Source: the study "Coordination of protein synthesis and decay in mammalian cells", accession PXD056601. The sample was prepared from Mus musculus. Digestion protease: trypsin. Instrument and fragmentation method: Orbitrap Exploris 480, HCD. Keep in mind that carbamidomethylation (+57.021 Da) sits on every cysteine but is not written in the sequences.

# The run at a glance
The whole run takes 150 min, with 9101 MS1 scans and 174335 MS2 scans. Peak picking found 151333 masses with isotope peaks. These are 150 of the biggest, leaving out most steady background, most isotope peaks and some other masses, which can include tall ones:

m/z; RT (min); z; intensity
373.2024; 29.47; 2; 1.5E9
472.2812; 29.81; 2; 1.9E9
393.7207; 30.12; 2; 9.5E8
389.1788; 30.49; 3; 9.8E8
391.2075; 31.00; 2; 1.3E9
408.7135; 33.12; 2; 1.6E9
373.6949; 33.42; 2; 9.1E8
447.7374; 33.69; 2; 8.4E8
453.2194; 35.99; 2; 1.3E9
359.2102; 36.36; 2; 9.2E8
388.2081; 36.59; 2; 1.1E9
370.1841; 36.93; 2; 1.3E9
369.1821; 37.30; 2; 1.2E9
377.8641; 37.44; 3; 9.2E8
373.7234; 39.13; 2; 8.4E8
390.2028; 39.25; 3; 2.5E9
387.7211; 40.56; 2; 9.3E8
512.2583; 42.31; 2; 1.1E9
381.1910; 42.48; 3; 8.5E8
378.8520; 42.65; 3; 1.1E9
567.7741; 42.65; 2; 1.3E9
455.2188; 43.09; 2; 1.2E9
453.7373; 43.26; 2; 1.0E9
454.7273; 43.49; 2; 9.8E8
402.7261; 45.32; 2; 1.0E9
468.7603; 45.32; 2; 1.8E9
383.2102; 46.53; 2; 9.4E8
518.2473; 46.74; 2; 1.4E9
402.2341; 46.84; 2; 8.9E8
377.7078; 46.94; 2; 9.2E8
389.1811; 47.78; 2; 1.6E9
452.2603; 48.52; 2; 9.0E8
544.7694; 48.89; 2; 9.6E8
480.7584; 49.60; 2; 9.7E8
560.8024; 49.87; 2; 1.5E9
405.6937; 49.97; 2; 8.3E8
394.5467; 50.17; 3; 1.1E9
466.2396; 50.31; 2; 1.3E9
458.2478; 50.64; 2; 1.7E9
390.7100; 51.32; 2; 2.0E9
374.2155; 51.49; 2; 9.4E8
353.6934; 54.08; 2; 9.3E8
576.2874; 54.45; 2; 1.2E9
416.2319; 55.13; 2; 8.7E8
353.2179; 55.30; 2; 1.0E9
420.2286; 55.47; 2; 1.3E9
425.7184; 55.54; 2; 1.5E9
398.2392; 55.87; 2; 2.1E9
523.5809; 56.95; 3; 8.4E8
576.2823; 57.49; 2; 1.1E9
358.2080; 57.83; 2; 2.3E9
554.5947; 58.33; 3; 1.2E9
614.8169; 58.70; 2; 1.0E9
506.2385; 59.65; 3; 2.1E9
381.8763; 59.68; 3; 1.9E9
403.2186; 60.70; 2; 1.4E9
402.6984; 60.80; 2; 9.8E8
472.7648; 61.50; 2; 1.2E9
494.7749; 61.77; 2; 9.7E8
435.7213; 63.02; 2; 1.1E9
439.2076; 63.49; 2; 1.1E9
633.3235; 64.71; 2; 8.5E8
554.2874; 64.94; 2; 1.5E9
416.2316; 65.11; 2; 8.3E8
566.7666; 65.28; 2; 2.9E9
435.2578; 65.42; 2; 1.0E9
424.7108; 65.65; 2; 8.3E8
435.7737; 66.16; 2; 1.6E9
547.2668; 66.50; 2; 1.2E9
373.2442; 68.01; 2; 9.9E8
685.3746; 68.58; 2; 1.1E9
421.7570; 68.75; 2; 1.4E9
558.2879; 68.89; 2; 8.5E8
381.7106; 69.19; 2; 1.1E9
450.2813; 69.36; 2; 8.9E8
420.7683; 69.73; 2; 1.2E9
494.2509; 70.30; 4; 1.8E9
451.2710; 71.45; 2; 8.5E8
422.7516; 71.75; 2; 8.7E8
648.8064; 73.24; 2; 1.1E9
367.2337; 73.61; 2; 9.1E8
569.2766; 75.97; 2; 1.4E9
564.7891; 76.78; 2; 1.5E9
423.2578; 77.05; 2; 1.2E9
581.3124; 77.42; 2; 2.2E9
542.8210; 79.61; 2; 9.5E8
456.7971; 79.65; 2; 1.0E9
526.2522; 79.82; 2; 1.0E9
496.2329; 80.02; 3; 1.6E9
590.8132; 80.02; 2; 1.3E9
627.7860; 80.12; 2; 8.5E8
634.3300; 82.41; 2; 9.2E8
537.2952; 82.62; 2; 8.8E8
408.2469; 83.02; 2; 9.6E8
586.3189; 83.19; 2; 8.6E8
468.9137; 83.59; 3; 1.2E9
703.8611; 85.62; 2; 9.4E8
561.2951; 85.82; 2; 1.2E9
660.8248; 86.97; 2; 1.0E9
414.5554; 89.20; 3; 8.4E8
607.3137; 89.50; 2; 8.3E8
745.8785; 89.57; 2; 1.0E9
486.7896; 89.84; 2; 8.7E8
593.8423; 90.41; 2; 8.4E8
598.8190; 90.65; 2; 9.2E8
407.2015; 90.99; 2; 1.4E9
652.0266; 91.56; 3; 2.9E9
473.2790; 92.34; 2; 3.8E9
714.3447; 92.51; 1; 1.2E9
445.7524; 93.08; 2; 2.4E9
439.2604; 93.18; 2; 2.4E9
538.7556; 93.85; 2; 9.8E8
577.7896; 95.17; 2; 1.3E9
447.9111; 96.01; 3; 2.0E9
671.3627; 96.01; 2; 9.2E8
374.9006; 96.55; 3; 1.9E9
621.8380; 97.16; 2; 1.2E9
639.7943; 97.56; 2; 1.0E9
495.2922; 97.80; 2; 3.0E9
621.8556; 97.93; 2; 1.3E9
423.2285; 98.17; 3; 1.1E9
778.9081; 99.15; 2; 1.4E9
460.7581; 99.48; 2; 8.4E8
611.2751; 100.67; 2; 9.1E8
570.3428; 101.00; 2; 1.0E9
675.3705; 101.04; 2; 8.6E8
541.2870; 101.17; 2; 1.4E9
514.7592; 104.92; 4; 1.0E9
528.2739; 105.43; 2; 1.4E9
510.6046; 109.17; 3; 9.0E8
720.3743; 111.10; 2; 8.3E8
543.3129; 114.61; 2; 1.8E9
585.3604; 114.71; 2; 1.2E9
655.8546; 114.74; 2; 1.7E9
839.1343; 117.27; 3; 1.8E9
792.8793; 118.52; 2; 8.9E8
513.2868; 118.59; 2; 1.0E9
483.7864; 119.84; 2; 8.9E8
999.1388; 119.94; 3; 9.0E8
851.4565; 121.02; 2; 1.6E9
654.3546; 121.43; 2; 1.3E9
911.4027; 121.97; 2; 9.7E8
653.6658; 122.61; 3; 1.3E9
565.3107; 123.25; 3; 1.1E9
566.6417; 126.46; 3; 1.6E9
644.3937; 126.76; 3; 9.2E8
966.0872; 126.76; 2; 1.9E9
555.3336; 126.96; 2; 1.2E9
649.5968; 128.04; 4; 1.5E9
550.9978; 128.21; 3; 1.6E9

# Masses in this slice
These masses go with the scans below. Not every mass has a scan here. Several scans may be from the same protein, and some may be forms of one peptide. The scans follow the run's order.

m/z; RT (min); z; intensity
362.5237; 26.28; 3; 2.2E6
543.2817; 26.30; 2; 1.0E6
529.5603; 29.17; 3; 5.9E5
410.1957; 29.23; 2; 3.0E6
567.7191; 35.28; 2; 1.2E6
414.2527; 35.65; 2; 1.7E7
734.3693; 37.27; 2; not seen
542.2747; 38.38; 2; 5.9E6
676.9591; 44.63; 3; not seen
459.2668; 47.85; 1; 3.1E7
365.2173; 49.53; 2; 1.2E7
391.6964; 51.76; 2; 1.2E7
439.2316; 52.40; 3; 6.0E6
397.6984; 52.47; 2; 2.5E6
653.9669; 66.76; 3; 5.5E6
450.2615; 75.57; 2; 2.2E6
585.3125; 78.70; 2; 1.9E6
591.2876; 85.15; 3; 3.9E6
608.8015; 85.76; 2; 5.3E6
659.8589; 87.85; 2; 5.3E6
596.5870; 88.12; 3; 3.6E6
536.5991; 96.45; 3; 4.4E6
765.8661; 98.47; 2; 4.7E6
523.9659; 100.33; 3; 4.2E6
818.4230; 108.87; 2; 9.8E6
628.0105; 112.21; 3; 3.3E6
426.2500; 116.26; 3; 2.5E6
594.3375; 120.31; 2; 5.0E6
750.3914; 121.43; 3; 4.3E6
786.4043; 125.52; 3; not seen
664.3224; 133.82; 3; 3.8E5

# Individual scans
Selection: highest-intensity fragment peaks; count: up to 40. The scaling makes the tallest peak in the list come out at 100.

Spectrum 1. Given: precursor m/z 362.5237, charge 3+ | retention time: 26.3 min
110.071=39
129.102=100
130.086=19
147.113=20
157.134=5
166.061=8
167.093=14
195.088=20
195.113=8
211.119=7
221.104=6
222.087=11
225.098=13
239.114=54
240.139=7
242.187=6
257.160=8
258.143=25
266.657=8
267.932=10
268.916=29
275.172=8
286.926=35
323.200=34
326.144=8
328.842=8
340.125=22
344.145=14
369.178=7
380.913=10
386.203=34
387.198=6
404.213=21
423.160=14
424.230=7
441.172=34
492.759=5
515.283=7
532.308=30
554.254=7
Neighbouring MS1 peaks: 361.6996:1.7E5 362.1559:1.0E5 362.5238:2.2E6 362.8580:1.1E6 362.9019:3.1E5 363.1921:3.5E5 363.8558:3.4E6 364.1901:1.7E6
Interpretation: THSDLKEQK [0.99]
Protein: pre-rRNA 2'-O-ribose RNA methyltransferase FTSJ3 (Ftsj3, Q9DBE9)
Fragment matches:
imm H	110.071
y1-H2O	129.102
y1-NH3	130.086
y1	147.113
a2	211.119
b2-H2O	221.104
internal HS	225.098
b2	239.114
internal LK	242.187
y2-H2O	257.160
y2-NH3	258.143
y4^2	266.657
y2	275.172
y5^2	323.200
b3	326.144
y8^3	328.842
internal HSD	340.125
y3-H2O	386.203
y3	404.213
b4-H2O	423.160
y7^2	424.230
b4	441.172
y8^2	492.759
y4-NH3	515.283
y4	532.308
b5	554.254

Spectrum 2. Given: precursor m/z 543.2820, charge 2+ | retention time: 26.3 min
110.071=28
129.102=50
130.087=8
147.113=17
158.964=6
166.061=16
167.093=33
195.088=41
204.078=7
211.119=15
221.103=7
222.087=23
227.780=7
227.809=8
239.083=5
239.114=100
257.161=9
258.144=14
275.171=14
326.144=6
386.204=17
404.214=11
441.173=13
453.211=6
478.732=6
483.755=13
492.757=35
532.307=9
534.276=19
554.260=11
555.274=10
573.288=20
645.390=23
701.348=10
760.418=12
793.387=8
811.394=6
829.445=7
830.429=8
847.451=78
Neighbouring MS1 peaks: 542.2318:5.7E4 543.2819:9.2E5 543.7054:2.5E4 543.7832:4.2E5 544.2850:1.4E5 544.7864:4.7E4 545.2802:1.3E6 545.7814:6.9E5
Same neutral mass as scan 1, at another charge and at about the same time. Shared peaks include that scan's b3, b4, b5, y1, y2, y3, y4 and y8^2.
Interpretation: THSDLKEQK [0.99]
Protein: pre-rRNA 2'-O-ribose RNA methyltransferase FTSJ3 (Ftsj3, Q9DBE9)
Fragment matches:
imm H	110.071
y1-H2O	129.102
y1-NH3	130.087
y1	147.113
a2	211.119
b2-H2O	221.103
b2	239.114
y2-H2O	257.161
y2-NH3	258.144
y2	275.171
b3	326.144
y3-H2O	386.204
y3	404.214
b4	441.173
internal HSDL	453.211
y8-H2O^2	483.755
y8^2	492.757
y4	532.307
parent-H2O^2	534.276
b5	554.260
y5	645.390
y6	760.418
b7-H2O	793.387
b7	811.394
y7-H2O	829.445
y7-NH3	830.429
y7	847.451

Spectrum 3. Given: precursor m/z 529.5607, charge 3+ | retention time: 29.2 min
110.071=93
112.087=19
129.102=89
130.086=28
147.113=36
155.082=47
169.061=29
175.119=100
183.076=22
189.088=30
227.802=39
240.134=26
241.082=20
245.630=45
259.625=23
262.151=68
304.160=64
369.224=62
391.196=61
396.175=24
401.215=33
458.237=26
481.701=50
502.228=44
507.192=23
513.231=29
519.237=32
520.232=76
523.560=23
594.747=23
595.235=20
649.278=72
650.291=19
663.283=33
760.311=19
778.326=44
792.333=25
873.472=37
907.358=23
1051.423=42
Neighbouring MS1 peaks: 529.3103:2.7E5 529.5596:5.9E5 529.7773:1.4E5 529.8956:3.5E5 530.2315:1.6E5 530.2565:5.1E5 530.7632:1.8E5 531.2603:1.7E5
Interpretation: QAQAHGSEEEEESR [0.99]
Protein: DnaJ homolog subfamily C member 17 (Dnajc17, Q91WT4)
Fragment matches:
imm H	110.071
imm R-NH3	112.087
y1	175.119
b2-NH3	183.076
b5-H2O^2	259.625
y2	262.151
y3	391.196
b8-H2O^2	396.175
y4-H2O	502.228
b5-NH3	519.237
y4	520.232
parent-H2O^3	523.560
y10^2	594.747
y5	649.278
b7-NH3	663.283
y6-H2O	760.311
y6	778.326
b8-NH3	792.333
y7	907.358
y9	1051.423

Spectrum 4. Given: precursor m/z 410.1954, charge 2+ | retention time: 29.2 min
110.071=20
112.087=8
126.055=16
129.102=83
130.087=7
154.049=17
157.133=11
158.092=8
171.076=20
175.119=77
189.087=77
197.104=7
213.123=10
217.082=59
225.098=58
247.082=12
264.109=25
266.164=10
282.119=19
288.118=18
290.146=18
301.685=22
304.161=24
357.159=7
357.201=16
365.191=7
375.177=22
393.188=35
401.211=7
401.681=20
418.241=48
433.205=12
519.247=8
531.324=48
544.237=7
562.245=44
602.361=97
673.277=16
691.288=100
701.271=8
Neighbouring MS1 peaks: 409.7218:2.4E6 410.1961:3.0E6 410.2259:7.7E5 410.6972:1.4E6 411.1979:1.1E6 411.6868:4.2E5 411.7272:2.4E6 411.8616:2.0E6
Interpretation: KDEENGK [0.60]
Protein: Peripheral plasma membrane protein CASK (Cask, O70589), if the peptide is right
Fragment matches:
y1-H2O	129.102
y1-NH3	130.087
parent-NH3^2	401.681
b6	673.277
y6	691.288
Further peaks fit a co-eluting peptide: SEALKDR, charge 2, m/z 409.72; its peaks: y1 175.119, b2 217.082, b3 288.118, y2 290.146, y3 418.241, y4 531.324, y5 602.361

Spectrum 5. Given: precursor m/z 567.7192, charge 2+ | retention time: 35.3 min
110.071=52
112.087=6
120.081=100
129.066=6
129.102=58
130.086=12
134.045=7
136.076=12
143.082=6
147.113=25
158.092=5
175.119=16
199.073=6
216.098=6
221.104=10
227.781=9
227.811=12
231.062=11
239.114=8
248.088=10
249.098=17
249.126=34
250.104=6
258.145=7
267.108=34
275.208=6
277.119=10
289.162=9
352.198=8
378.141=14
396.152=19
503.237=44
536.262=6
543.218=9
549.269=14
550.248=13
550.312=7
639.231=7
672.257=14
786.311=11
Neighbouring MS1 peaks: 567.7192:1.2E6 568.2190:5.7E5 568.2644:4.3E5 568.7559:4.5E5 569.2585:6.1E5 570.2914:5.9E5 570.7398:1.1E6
Interpretation: FEEHENTND [0.99]
Protein: Mesoderm induction early response protein 1 (Mier1, Q5UAK0)
Fragment matches:
imm H	110.071
imm F	120.081
y1	134.045
y2-NH3	231.062
y2	248.088
a2	249.126
b2	277.119
internal EEH-H2O	378.141
internal EEH	396.152
b4	543.218
b5	672.257
b6	786.311

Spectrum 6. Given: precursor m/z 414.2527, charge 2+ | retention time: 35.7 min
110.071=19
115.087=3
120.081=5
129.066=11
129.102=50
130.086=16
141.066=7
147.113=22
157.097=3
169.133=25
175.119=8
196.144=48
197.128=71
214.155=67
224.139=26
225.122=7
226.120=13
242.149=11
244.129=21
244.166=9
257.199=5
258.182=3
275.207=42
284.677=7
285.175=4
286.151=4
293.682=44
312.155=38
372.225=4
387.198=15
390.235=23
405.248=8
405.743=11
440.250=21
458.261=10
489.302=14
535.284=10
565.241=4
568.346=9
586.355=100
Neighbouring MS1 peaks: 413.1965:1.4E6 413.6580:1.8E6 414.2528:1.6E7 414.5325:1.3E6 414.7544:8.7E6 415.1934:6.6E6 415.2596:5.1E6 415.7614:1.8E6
Interpretation: QLPVDKK [0.99]
Protein: pre-rRNA 2'-O-ribose RNA methyltransferase FTSJ3 (Ftsj3, Q9DBE9)
Fragment matches:
y1-H2O	129.102
y1-NH3	130.086
y1	147.113
internal PV-CO	169.133
internal PV	197.128
a2	214.155
b2-H2O	224.139
b2-NH3	225.122
b2	242.149
internal DK	244.129
y2-H2O	257.199
y2-NH3	258.182
y2	275.207
y5-H2O^2	284.677
y5^2	293.682
internal PVD	312.155
y3-H2O	372.225
y3	390.235
parent-H2O^2	405.248
parent-NH3^2	405.743
internal PVDK	440.250
y4	489.302
b5-H2O	535.284
y5-H2O	568.346
y5	586.355

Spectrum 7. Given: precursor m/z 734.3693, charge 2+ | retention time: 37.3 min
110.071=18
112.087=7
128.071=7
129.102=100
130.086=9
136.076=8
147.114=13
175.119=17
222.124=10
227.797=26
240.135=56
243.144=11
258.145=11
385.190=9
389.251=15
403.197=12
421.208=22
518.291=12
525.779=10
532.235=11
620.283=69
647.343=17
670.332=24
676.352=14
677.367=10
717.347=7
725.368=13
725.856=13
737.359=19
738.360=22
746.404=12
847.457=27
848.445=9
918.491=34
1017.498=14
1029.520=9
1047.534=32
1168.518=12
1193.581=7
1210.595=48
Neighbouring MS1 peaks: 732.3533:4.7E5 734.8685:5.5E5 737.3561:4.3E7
Interpretation: EKYEATVEENKK [0.99]
Protein: c-Myc-binding protein (Mycbp, Q9EQS3)
Fragment matches:
y1-H2O	129.102
y1-NH3	130.086
imm Y	136.076
y1	147.114
b2-H2O	240.135
internal NK	243.144
b2	258.145
y3	389.251
b3-H2O	403.197
b3	421.208
y4	518.291
b4-H2O	532.235
y5	647.343
parent-H2O^2	725.368
parent-NH3^2	725.856
y6	746.404
y7	847.457
y8	918.491
y9-H2O	1029.520
y9	1047.534
y10-NH3	1193.581
y10	1210.595

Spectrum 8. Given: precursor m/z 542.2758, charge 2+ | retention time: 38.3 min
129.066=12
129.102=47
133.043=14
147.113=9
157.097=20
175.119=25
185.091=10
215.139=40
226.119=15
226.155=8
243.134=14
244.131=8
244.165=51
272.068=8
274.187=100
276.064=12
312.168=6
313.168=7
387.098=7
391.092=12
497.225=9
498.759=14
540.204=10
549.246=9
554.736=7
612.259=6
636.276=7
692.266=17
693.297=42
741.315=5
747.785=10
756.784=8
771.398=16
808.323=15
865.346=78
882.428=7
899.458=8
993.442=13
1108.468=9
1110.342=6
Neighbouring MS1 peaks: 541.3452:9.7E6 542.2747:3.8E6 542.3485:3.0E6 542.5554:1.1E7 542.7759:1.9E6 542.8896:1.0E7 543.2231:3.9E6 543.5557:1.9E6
Interpretation: SPQGQNEVPK [0.99]
Protein: pre-rRNA 2'-O-ribose RNA methyltransferase FTSJ3 (Ftsj3, Q9DBE9)
Fragment matches:
y1-H2O	129.102
y1	147.113
a2	157.097
b2	185.091
y2-H2O	226.155
y2	244.165
y9^2	498.759
b7	741.315
y7	771.398
y8-NH3	882.428
y8	899.458
Further peaks fit a co-eluting peptide: IECDDKGDGSCDVR, charge 3, m/z 542.55; its peaks: y1 175.119, b2 243.134, y2 274.187, y4 549.246, y5 636.276, y6 693.297, y7 808.323, y8 865.346, y9 993.442, y10 1108.468

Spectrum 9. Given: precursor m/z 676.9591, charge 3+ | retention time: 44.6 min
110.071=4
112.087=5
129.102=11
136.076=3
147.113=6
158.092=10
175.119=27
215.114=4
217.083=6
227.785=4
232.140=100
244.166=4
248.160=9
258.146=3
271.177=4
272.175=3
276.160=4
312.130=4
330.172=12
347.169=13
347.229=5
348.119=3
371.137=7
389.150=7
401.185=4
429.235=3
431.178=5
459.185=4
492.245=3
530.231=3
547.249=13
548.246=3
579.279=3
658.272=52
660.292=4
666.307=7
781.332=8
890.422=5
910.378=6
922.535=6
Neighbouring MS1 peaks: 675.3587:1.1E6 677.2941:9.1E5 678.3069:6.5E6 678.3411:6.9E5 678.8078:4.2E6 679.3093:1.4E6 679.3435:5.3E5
Interpretation: TKQEPTESSMEDSSTTDR [0.90]
Protein: B-TFIID TATA-box binding protein associated factor 1 (Btaf1, E9QAE3)
Fragment matches:
imm R-NH3	112.087
y1-NH3	158.092
y1	175.119
y4	492.245
y5	579.279
y6	666.307
y7	781.332
y8	910.378

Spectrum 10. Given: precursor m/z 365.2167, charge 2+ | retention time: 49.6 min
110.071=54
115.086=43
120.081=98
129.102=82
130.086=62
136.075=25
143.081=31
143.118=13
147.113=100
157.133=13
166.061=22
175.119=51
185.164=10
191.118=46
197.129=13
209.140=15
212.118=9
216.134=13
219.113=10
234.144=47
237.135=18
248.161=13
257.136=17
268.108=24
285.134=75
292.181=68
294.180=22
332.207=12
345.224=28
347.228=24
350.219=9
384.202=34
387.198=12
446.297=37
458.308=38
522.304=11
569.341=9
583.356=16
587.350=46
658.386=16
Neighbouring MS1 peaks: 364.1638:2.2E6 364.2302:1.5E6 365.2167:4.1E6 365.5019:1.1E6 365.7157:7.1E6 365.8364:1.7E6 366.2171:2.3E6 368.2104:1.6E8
Interpretation: AAELAVR [0.99]
Protein: DnaJ homolog subfamily C member 17 (Dnajc17, Q91WT4)
Fragment matches:
a2	115.086
b2	143.081
y1	175.119
y5^2	294.180
y3	345.224
y4	458.308
y5-H2O	569.341
y5	587.350
y6	658.386

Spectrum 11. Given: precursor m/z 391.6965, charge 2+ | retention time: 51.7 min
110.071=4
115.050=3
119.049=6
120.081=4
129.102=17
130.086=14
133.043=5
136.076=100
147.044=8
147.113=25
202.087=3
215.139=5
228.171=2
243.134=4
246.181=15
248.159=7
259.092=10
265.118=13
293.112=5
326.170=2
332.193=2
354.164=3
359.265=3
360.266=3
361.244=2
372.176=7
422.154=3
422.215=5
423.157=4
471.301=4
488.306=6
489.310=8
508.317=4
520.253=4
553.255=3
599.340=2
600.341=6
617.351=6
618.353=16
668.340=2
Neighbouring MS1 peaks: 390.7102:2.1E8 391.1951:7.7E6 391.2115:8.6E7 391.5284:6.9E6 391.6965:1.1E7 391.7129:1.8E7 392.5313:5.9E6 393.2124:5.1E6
Interpretation: GGCFITK [0.99]
Protein: pre-rRNA 2'-O-ribose RNA methyltransferase FTSJ3 (Ftsj3, Q9DBE9)
Fragment matches:
b2	115.050
imm F	120.081
y1-H2O	129.102
y1-NH3	130.086
imm C(cam)	133.043
y1	147.113
y2	248.159
y3	361.244
b4	422.154
y4	508.317
y5	668.340

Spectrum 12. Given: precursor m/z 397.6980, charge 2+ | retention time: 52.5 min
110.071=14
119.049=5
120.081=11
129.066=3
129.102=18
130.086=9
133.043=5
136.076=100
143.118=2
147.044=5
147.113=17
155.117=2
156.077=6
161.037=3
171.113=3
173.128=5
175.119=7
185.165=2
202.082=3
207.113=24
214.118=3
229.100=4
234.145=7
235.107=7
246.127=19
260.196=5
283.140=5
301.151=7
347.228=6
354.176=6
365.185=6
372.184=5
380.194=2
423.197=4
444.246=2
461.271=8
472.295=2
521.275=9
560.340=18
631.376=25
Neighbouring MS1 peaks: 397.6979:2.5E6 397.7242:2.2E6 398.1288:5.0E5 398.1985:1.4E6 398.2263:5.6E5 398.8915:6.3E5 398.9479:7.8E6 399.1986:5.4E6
Interpretation: CIGVMSK [0.99]
Protein: B-TFIID TATA-box binding protein associated factor 1 (Btaf1, E9QAE3)
Fragment matches:
y1-H2O	129.102
y1-NH3	130.086
a1	133.043
y1	147.113
y2	234.145
a2	246.127
y3	365.185
y5	521.275

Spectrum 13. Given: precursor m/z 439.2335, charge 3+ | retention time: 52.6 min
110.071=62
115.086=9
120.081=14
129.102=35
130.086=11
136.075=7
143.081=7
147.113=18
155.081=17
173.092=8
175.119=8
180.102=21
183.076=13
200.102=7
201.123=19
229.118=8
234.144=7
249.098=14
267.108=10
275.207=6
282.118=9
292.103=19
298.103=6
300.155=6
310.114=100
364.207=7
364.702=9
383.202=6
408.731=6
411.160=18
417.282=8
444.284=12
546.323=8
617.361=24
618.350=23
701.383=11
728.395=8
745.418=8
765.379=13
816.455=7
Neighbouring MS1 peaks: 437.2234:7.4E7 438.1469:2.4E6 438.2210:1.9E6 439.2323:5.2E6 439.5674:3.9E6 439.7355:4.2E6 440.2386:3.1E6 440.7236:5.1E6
Interpretation: EADLAAQAEAAKK [0.99]
Protein: Large ribosomal subunit protein uL11m (Mrpl11, Q9CQF0)
Fragment matches:
y1-H2O	129.102
y1-NH3	130.086
y1	147.113
a2	173.092
b2-H2O	183.076
y2	275.207
b3-H2O	298.103
internal ADL	300.155
y7-H2O^2	364.207
y7-NH3^2	364.702
y8^2	408.731
y4	417.282
y5	546.323
y6	617.361
y7-NH3	728.395
y7	745.418
y8	816.455

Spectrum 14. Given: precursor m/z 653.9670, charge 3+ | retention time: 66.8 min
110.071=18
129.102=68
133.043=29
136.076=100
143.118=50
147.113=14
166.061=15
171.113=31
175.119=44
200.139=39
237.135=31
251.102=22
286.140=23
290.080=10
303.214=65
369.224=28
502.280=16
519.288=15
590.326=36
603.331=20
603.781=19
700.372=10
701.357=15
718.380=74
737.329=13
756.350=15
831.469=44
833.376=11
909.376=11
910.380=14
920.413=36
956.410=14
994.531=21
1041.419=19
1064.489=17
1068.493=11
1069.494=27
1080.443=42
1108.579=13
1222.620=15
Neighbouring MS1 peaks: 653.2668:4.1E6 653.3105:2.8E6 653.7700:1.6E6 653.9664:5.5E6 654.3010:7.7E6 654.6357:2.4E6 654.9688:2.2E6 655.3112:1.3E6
Interpretation: VADYCENNYIQATDKR [0.99]
Protein: Abl interactor 1 (Abi1, Q8CBW3)
Fragment matches:
imm C(cam)	133.043
imm Y	136.076
a2	143.118
b2	171.113
y1	175.119
b3	286.140
internal CE	290.080
y2	303.214
y4	519.288
y5	590.326
y6-H2O	700.372
y6-NH3	701.357
y6	718.380
y12^2	756.350
y7	831.469
y8	994.531
y9	1108.579
y10	1222.620
Further peaks fit a co-eluting peptide: NLCSDDTPMVR, charge 2, m/z 654.29; its peaks: y4 502.280, y5 603.331, y7 833.376, y8 920.413, y9 1080.443

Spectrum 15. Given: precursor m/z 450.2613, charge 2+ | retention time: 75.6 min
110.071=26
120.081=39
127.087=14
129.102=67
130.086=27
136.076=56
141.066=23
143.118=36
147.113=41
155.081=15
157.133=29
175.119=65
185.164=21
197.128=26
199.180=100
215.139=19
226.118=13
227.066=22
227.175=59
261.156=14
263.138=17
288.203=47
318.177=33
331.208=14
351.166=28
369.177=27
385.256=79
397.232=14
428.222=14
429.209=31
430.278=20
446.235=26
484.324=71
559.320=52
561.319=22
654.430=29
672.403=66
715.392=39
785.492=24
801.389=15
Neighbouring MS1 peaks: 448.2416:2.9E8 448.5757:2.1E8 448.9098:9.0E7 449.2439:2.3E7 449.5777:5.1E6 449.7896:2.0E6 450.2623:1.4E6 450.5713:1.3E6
Interpretation: ALGPMVVGR [0.90]
Protein: Probable E3 ubiquitin-protein ligase DTX2 (Dtx2, Q8R3P2)
Fragment matches:
a2	157.133
y1	175.119
y3	331.208
y4	430.278
y5	561.319
y7	715.392
Further peaks fit a co-eluting peptide: ILILQGNK, charge 2, m/z 449.79; its peaks: y1 147.113, b2 227.175, y2 261.156, y3 318.177, y4 446.235, y5 559.320, y6 672.403, y7 785.492

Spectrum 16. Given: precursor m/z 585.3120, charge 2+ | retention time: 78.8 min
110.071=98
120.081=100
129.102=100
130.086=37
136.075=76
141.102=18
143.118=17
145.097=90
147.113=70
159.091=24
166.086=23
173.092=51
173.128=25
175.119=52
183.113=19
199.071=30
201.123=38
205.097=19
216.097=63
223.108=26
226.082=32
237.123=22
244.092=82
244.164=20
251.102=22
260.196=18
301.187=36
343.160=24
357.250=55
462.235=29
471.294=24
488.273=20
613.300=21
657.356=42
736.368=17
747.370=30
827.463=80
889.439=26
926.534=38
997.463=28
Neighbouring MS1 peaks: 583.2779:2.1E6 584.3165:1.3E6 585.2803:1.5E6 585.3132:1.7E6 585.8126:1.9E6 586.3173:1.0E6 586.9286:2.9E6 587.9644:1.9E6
Interpretation: NEVGLADNPLK [0.99]
Protein: DnaJ homolog subfamily C member 17 (Dnajc17, Q91WT4)
Fragment matches:
y1-H2O	129.102
y1-NH3	130.086
y1	147.113
a2	216.097
b2-H2O	226.082
b2	244.092
y2	260.196
b3	343.160
y3	357.250
y4	471.294
y6	657.356
y8	827.463
y9	926.534

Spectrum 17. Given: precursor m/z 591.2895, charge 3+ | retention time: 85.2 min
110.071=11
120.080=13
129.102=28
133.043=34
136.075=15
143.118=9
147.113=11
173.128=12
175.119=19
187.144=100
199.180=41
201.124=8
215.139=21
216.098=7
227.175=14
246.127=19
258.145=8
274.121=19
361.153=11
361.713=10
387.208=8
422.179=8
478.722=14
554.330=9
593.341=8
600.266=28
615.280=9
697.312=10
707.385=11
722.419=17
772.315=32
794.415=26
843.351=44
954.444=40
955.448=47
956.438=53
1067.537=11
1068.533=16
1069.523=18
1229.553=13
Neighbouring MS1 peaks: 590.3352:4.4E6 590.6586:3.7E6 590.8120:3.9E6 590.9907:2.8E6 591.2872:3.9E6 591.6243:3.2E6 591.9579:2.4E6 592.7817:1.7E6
Interpretation: TLQSICILAGDHCQR [0.99]
Protein: B-TFIID TATA-box binding protein associated factor 1 (Btaf1, E9QAE3)
Fragment matches:
imm H	110.071
imm C(cam)	133.043
internal SI-CO	173.128
y1	175.119
a2	187.144
internal IL-CO	199.180
internal SI	201.124
b2	215.139
internal QS	216.098
internal IL	227.175
internal IC-CO	246.127
internal IC	274.121
internal SIC	361.153
internal ICI	387.208
y7^2	422.179
y8^2	478.722
y4	600.266
y10^2	615.280
y6	772.315
y7	843.351
y8	956.438
y9	1069.523
y10	1229.553

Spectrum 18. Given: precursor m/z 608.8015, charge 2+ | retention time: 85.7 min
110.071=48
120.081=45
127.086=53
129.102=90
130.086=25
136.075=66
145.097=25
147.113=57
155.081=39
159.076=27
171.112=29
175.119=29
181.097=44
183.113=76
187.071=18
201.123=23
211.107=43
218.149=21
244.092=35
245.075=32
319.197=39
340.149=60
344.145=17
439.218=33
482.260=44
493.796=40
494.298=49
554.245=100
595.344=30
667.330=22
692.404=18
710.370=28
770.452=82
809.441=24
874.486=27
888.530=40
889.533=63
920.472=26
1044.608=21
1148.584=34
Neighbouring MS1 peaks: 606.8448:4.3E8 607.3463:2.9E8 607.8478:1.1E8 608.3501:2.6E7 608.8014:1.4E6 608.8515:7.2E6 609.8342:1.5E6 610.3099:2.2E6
Interpretation: EDMAPLNLSAR [0.75]; else VKACFEYTAK [0.10]
Protein: Protein Wiz (Wiz, O88286), if the peptide is right
Fragment matches, taking the likeliest candidate:
y1	175.119
b2	245.075
y7	770.452

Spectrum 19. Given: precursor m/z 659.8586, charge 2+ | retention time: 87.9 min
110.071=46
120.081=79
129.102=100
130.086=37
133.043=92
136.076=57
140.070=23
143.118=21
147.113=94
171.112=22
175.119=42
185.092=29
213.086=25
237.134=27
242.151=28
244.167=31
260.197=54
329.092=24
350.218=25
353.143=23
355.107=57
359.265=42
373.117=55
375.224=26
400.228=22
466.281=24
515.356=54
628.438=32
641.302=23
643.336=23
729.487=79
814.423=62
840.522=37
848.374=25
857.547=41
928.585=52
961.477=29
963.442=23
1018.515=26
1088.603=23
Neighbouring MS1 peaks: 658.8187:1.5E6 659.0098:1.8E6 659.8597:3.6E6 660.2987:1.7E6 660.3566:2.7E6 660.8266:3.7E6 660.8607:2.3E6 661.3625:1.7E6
Interpretation: ETCAQTLGVVLK [0.90]
Protein: B-TFIID TATA-box binding protein associated factor 1 (Btaf1, E9QAE3)
Fragment matches:
y1-H2O	129.102
y1-NH3	130.086
imm C(cam)	133.043
y1	147.113
b2-H2O	213.086
y2	260.197
y3	359.265
b3-H2O	373.117
y5	515.356
y6	628.438
y7	729.487
y8-NH3	840.522
y8	857.547
y9	928.585
y10	1088.603

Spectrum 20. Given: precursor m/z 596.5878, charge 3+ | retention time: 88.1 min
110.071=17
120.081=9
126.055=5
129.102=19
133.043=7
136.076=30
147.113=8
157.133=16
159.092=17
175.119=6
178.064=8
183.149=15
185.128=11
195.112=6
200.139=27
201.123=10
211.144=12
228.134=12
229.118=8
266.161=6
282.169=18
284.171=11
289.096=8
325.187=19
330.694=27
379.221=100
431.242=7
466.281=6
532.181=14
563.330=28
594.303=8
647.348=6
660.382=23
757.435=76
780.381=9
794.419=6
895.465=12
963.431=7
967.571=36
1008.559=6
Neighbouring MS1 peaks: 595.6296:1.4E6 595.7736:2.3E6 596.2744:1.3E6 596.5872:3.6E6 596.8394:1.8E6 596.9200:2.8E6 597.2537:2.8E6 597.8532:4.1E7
Interpretation: CQQDPESYWYFHK [0.99]
Protein: MMS19 nucleotide excision repair protein homolog (Mms19, Q9D071)
Fragment matches:
imm H	110.071
imm F	120.081
y1-H2O	129.102
a1	133.043
imm Y	136.076
y1	147.113
imm W	159.092
y2-H2O	266.161
y2	284.171
b2	289.096
y3	431.242
b4	532.181
y4	594.303
y5	780.381

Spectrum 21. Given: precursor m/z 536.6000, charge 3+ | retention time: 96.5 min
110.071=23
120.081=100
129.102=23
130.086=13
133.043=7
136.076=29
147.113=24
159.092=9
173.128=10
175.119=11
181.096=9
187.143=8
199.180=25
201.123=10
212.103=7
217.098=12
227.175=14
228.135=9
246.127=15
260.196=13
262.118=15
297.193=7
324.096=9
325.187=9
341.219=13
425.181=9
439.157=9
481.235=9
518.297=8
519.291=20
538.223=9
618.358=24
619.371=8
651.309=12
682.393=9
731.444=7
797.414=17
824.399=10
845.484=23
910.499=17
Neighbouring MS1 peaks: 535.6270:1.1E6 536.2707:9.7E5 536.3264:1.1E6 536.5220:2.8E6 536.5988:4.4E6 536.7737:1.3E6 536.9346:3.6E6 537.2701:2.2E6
Interpretation: FNYCILDEGHVIK [0.99]
Protein: B-TFIID TATA-box binding protein associated factor 1 (Btaf1, E9QAE3)
Fragment matches:
imm H	110.071
imm F	120.081
y1-H2O	129.102
y1-NH3	130.086
imm C(cam)	133.043
imm Y	136.076
y1	147.113
internal IL-CO	199.180
internal IL	227.175
y2	260.196
b2	262.118
b3	425.181
internal DEGH	439.157
y6	682.393
y7	797.414
y8	910.499

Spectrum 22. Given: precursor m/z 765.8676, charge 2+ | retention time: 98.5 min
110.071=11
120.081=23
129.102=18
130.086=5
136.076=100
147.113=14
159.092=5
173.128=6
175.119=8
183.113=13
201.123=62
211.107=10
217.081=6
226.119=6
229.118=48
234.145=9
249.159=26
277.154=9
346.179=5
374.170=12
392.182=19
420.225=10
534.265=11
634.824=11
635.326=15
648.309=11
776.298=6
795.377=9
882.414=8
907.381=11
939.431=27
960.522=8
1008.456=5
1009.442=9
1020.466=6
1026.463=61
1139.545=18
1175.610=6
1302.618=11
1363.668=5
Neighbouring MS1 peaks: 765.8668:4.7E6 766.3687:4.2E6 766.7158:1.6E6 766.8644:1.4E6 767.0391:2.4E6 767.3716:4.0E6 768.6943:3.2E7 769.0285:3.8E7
Interpretation: EVYLSGSFNNWSK [0.99]
Protein: 5'-AMP-activated protein kinase subunit beta-1 (Prkab1, Q9R078)
Fragment matches:
imm F	120.081
y1-H2O	129.102
y1-NH3	130.086
imm Y	136.076
y1	147.113
imm W	159.092
a2	201.123
b2-H2O	211.107
b2	229.118
y2	234.145
internal YL-CO	249.159
internal YL	277.154
b3-H2O	374.170
b3	392.182
y3	420.225
y4	534.265
y5	648.309
y6	795.377
y7	882.414
y8	939.431
y9-H2O	1008.456
y9-NH3	1009.442
y9	1026.463
y10	1139.545
y11	1302.618

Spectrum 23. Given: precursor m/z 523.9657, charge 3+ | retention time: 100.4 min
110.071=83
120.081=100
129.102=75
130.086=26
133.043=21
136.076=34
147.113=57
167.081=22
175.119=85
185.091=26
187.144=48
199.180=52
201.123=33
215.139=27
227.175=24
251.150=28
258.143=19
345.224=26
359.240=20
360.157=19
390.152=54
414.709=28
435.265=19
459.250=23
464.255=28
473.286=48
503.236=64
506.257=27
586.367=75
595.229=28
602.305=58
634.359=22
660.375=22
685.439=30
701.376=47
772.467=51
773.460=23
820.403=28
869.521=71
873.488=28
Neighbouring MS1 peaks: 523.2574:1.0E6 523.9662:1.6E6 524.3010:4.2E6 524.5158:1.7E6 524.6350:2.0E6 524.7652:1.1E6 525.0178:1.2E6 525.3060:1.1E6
Interpretation: DHHLVVPSVLQGLR [0.99]
Protein: MMS19 nucleotide excision repair protein homolog (Mms19, Q9D071)
Fragment matches:
imm H	110.071
internal PS-H2O	167.081
y1	175.119
internal PS	185.091
internal HL	251.150
y3	345.224
b3	390.152
y8^2	435.265
y4	473.286
b4	503.236
y5	586.367
b5	602.305
y6	685.439
b6	701.376
y7	772.467
y8	869.521

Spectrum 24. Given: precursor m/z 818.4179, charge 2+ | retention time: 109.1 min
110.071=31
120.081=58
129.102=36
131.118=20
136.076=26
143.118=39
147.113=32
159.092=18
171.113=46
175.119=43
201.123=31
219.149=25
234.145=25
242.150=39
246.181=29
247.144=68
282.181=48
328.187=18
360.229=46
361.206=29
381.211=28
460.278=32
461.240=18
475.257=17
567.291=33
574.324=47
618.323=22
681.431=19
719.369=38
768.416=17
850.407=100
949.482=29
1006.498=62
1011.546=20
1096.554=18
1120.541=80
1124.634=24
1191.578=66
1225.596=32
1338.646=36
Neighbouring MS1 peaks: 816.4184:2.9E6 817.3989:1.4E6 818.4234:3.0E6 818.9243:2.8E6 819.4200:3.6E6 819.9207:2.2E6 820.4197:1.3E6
Interpretation: AVLQEEQASLWFSK [0.90]
Protein: pre-rRNA 2'-O-ribose RNA methyltransferase FTSJ3 (Ftsj3, Q9DBE9)
Fragment matches:
imm F	120.081
y1-H2O	129.102
a2	143.118
y1	147.113
imm W	159.092
b2	171.113
y2	234.145
y3	381.211
y4	567.291
y8-NH3	949.482

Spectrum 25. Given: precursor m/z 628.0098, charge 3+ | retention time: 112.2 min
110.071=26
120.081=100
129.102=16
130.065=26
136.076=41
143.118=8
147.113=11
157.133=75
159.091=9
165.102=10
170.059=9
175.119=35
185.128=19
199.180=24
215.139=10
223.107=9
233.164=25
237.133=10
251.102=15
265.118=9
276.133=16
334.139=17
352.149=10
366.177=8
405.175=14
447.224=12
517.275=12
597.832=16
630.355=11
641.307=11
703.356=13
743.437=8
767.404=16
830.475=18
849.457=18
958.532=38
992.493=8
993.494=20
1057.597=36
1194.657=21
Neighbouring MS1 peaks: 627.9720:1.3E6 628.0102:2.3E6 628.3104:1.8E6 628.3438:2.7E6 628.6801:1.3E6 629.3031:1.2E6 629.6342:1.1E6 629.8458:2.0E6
Interpretation: AIFQEVHVQSLLQVDR [0.99]
Protein: MMS19 nucleotide excision repair protein homolog (Mms19, Q9D071)
Fragment matches:
imm H	110.071
imm F	120.081
a2	157.133
y1	175.119
b2	185.128
internal VH	237.133
internal FQ	276.133
internal EVH	366.177
internal FQE	405.175
y4	517.275
y10^2	597.832
y5	630.355
y6	743.437
y13-NH3^2	767.404
y7	830.475
y14^2	849.457
y8	958.532
y9	1057.597
y10	1194.657

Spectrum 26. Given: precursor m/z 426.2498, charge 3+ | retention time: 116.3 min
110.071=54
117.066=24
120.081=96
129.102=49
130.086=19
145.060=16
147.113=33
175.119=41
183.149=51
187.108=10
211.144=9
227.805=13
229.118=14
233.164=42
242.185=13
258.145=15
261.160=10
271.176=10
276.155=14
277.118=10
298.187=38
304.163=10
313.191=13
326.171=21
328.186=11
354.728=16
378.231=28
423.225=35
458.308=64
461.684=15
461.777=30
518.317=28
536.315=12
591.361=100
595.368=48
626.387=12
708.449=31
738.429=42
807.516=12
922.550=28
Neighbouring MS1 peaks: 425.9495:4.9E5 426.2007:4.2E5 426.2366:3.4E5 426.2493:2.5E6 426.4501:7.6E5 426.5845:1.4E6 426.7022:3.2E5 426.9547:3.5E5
Interpretation: GSPIDVLHGLIR [0.99]
Protein: a variant or close relative of Protein Wiz (Wiz, O88286)
Fragment matches:
imm H	110.071
a2	117.066
b2	145.060
y1	175.119
y2-NH3	271.176
y5^2	298.187
internal PID	326.171
internal IDV	328.186
y6^2	354.728
y10^3	378.231
y4	458.308
y8^2	461.777
y9^2	518.317
y5	595.368
y6	708.449
y7	807.516
y8	922.550

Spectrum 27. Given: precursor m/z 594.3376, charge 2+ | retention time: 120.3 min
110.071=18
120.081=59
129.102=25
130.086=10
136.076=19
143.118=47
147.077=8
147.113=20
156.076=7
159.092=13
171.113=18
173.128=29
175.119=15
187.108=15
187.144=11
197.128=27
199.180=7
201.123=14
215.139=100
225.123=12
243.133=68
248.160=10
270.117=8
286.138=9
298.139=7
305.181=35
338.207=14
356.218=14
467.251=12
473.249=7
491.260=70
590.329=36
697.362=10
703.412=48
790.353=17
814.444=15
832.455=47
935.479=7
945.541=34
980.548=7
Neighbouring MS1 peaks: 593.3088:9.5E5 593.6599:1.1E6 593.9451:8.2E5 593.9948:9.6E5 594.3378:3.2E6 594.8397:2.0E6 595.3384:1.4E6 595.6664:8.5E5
Interpretation: ELLELVWGTK [0.99]
Protein: Ubiquitin carboxyl-terminal hydrolase MINDY-3 (Mindy3, Q9CV28)
Fragment matches:
y1-H2O	129.102
y1-NH3	130.086
y1	147.113
imm W	159.092
a2	215.139
b2-H2O	225.123
b2	243.133
y2	248.160
y3	305.181
b3-H2O	338.207
b3	356.218
b4-H2O	467.251
y4-H2O	473.249
y4	491.260
y5	590.329
y6	703.412
y7-H2O	814.444
y7	832.455
y8	945.541

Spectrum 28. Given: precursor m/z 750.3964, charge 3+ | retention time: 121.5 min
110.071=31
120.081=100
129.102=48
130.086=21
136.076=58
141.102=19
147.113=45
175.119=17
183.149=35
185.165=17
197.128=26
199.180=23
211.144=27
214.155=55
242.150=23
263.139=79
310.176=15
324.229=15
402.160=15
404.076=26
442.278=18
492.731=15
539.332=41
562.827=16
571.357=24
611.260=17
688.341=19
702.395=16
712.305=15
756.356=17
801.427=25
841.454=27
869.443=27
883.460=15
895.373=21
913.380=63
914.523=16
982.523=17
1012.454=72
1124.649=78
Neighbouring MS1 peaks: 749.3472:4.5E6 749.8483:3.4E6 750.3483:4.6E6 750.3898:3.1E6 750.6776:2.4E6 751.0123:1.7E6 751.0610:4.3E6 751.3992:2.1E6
Interpretation: ACEHLTSNVLPLLLEQFHK [0.99]
Protein: MMS19 nucleotide excision repair protein homolog (Mms19, Q9D071)
Fragment matches:
imm H	110.071
imm F	120.081
y1-H2O	129.102
y1-NH3	130.086
y1	147.113
internal LP-CO	183.149
internal LP	211.144
internal LPL	324.229
y9^2	562.827
b5	611.260
y5	688.341
b6	712.305
y6	801.427
b8-H2O	895.373
b8	913.380
y7	914.523
b9	1012.454
y9	1124.649

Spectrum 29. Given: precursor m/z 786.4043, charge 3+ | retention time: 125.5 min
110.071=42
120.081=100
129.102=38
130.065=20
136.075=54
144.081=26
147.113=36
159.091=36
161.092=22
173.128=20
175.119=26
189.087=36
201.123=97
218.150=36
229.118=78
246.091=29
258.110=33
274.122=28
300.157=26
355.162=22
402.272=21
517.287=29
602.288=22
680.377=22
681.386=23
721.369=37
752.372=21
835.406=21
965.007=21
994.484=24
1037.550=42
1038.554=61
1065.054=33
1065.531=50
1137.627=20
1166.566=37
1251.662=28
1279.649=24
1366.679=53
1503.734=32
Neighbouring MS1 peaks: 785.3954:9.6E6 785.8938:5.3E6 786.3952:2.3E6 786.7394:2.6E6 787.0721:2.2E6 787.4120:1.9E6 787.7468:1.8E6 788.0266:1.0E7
Interpretation: VEAEGLAALHSLTACLSCSVLR [0.99]
Protein: MMS19 nucleotide excision repair protein homolog (Mms19, Q9D071)
Fragment matches:
imm H	110.071
y1	175.119
a2	201.123
b2	229.118
internal AEG	258.110
internal CL	274.122
b3	300.157
y6	721.369
y13^2	752.372
y18^2	965.007
y8	994.484
y20^2	1065.054
y9	1065.531
y10	1166.566
y11	1279.649
y12	1366.679
y13	1503.734

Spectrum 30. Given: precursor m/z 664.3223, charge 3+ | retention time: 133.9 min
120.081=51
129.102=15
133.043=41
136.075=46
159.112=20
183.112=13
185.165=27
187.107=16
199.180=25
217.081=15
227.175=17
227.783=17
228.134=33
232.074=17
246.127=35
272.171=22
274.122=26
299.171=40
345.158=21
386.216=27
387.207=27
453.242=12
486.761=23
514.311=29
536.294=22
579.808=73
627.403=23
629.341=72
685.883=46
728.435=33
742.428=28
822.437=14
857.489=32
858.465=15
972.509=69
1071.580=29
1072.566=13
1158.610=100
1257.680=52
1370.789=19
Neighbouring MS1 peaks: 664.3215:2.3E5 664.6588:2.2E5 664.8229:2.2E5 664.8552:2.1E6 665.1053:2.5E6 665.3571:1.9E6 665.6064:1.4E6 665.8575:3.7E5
Interpretation: Q[+0.9840]MGVTEWSVNGSPIDTLR [0.40]
Protein: Protein Wiz (Wiz, O88286), if the peptide is right
Fragment matches:
y9^2	486.761
y10^2	536.294
y11^2	579.808
y8	858.465
y9	972.509
y10	1071.580
y11	1158.610

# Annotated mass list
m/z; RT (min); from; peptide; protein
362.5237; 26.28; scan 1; THSDLKEQK; Ftsj3
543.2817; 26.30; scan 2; THSDLKEQK; Ftsj3
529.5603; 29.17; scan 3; QAQAHGSEEEEESR; Dnajc17
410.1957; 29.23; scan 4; KDEENGK (uncertain); Cask, if the peptide is right
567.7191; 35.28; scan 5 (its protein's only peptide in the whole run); FEEHENTND; Mier1 (rests on one peptide)
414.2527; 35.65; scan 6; QLPVDKK; Ftsj3
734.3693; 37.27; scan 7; EKYEATVEENKK; Mycbp
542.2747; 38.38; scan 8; SPQGQNEVPK; Ftsj3
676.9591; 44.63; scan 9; TKQEPTESSMEDSSTTDR; Btaf1
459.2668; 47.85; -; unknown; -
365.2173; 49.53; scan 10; AAELAVR; Dnajc17
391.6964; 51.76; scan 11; GGCFITK; Ftsj3
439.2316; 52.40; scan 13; EADLAAQAEAAKK; Mrpl11
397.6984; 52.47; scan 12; CIGVMSK; Btaf1
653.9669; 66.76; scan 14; VADYCENNYIQATDKR; Abi1
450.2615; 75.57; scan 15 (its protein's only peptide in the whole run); ALGPMVVGR; Dtx2 (rests on one peptide)
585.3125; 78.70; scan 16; NEVGLADNPLK; Dnajc17
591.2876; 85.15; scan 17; TLQSICILAGDHCQR; Btaf1
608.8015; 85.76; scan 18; EDMAPLNLSAR (uncertain); Wiz, if the peptide is right
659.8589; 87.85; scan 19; ETCAQTLGVVLK; Btaf1
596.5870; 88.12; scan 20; CQQDPESYWYFHK; Mms19
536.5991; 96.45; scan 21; FNYCILDEGHVIK; Btaf1
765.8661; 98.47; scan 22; EVYLSGSFNNWSK; Prkab1
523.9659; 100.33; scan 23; DHHLVVPSVLQGLR; Mms19
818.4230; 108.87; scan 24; AVLQEEQASLWFSK; Ftsj3
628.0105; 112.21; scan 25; AIFQEVHVQSLLQVDR; Mms19
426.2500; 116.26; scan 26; GSPIDVLHGLIR; a variant or close relative of Wiz
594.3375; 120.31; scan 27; ELLELVWGTK; Mindy3
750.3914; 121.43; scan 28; ACEHLTSNVLPLLLEQFHK; Mms19
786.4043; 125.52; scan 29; VEAEGLAALHSLTACLSCSVLR; Mms19
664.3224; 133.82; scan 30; Q[+0.9840]MGVTEWSVNGSPIDTLR (only a guess); Wiz, if the peptide is right

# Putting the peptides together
- Scans 1, 2, 6, 8, 11 and 24: 5 peptides of pre-rRNA 2'-O-ribose RNA methyltransferase FTSJ3 (Ftsj3, Q9DBE9). These scans cover residues 151-157, 480-488, 515-528, 576-585 and 707-713 of its 838 residues.
- Scans 3, 10 and 16: 3 peptides of DnaJ homolog subfamily C member 17 (Dnajc17, Q91WT4). These scans cover residues 106-119 and 226-243 of its 303 residues.
- Scans 9, 12, 17, 19 and 21: 5 peptides of B-TFIID TATA-box binding protein associated factor 1 (Btaf1, E9QAE3). These scans cover residues 82-99, 368-379, 1128-1134, 1297-1311 and 1397-1409 of its 1848 residues.
- Scans 20, 23, 25, 28 and 29: 5 peptides of MMS19 nucleotide excision repair protein homolog (Mms19, Q9D071). These scans cover residues 102-115, 134-149, 318-339, 386-404 and 610-622 of its 1031 residues.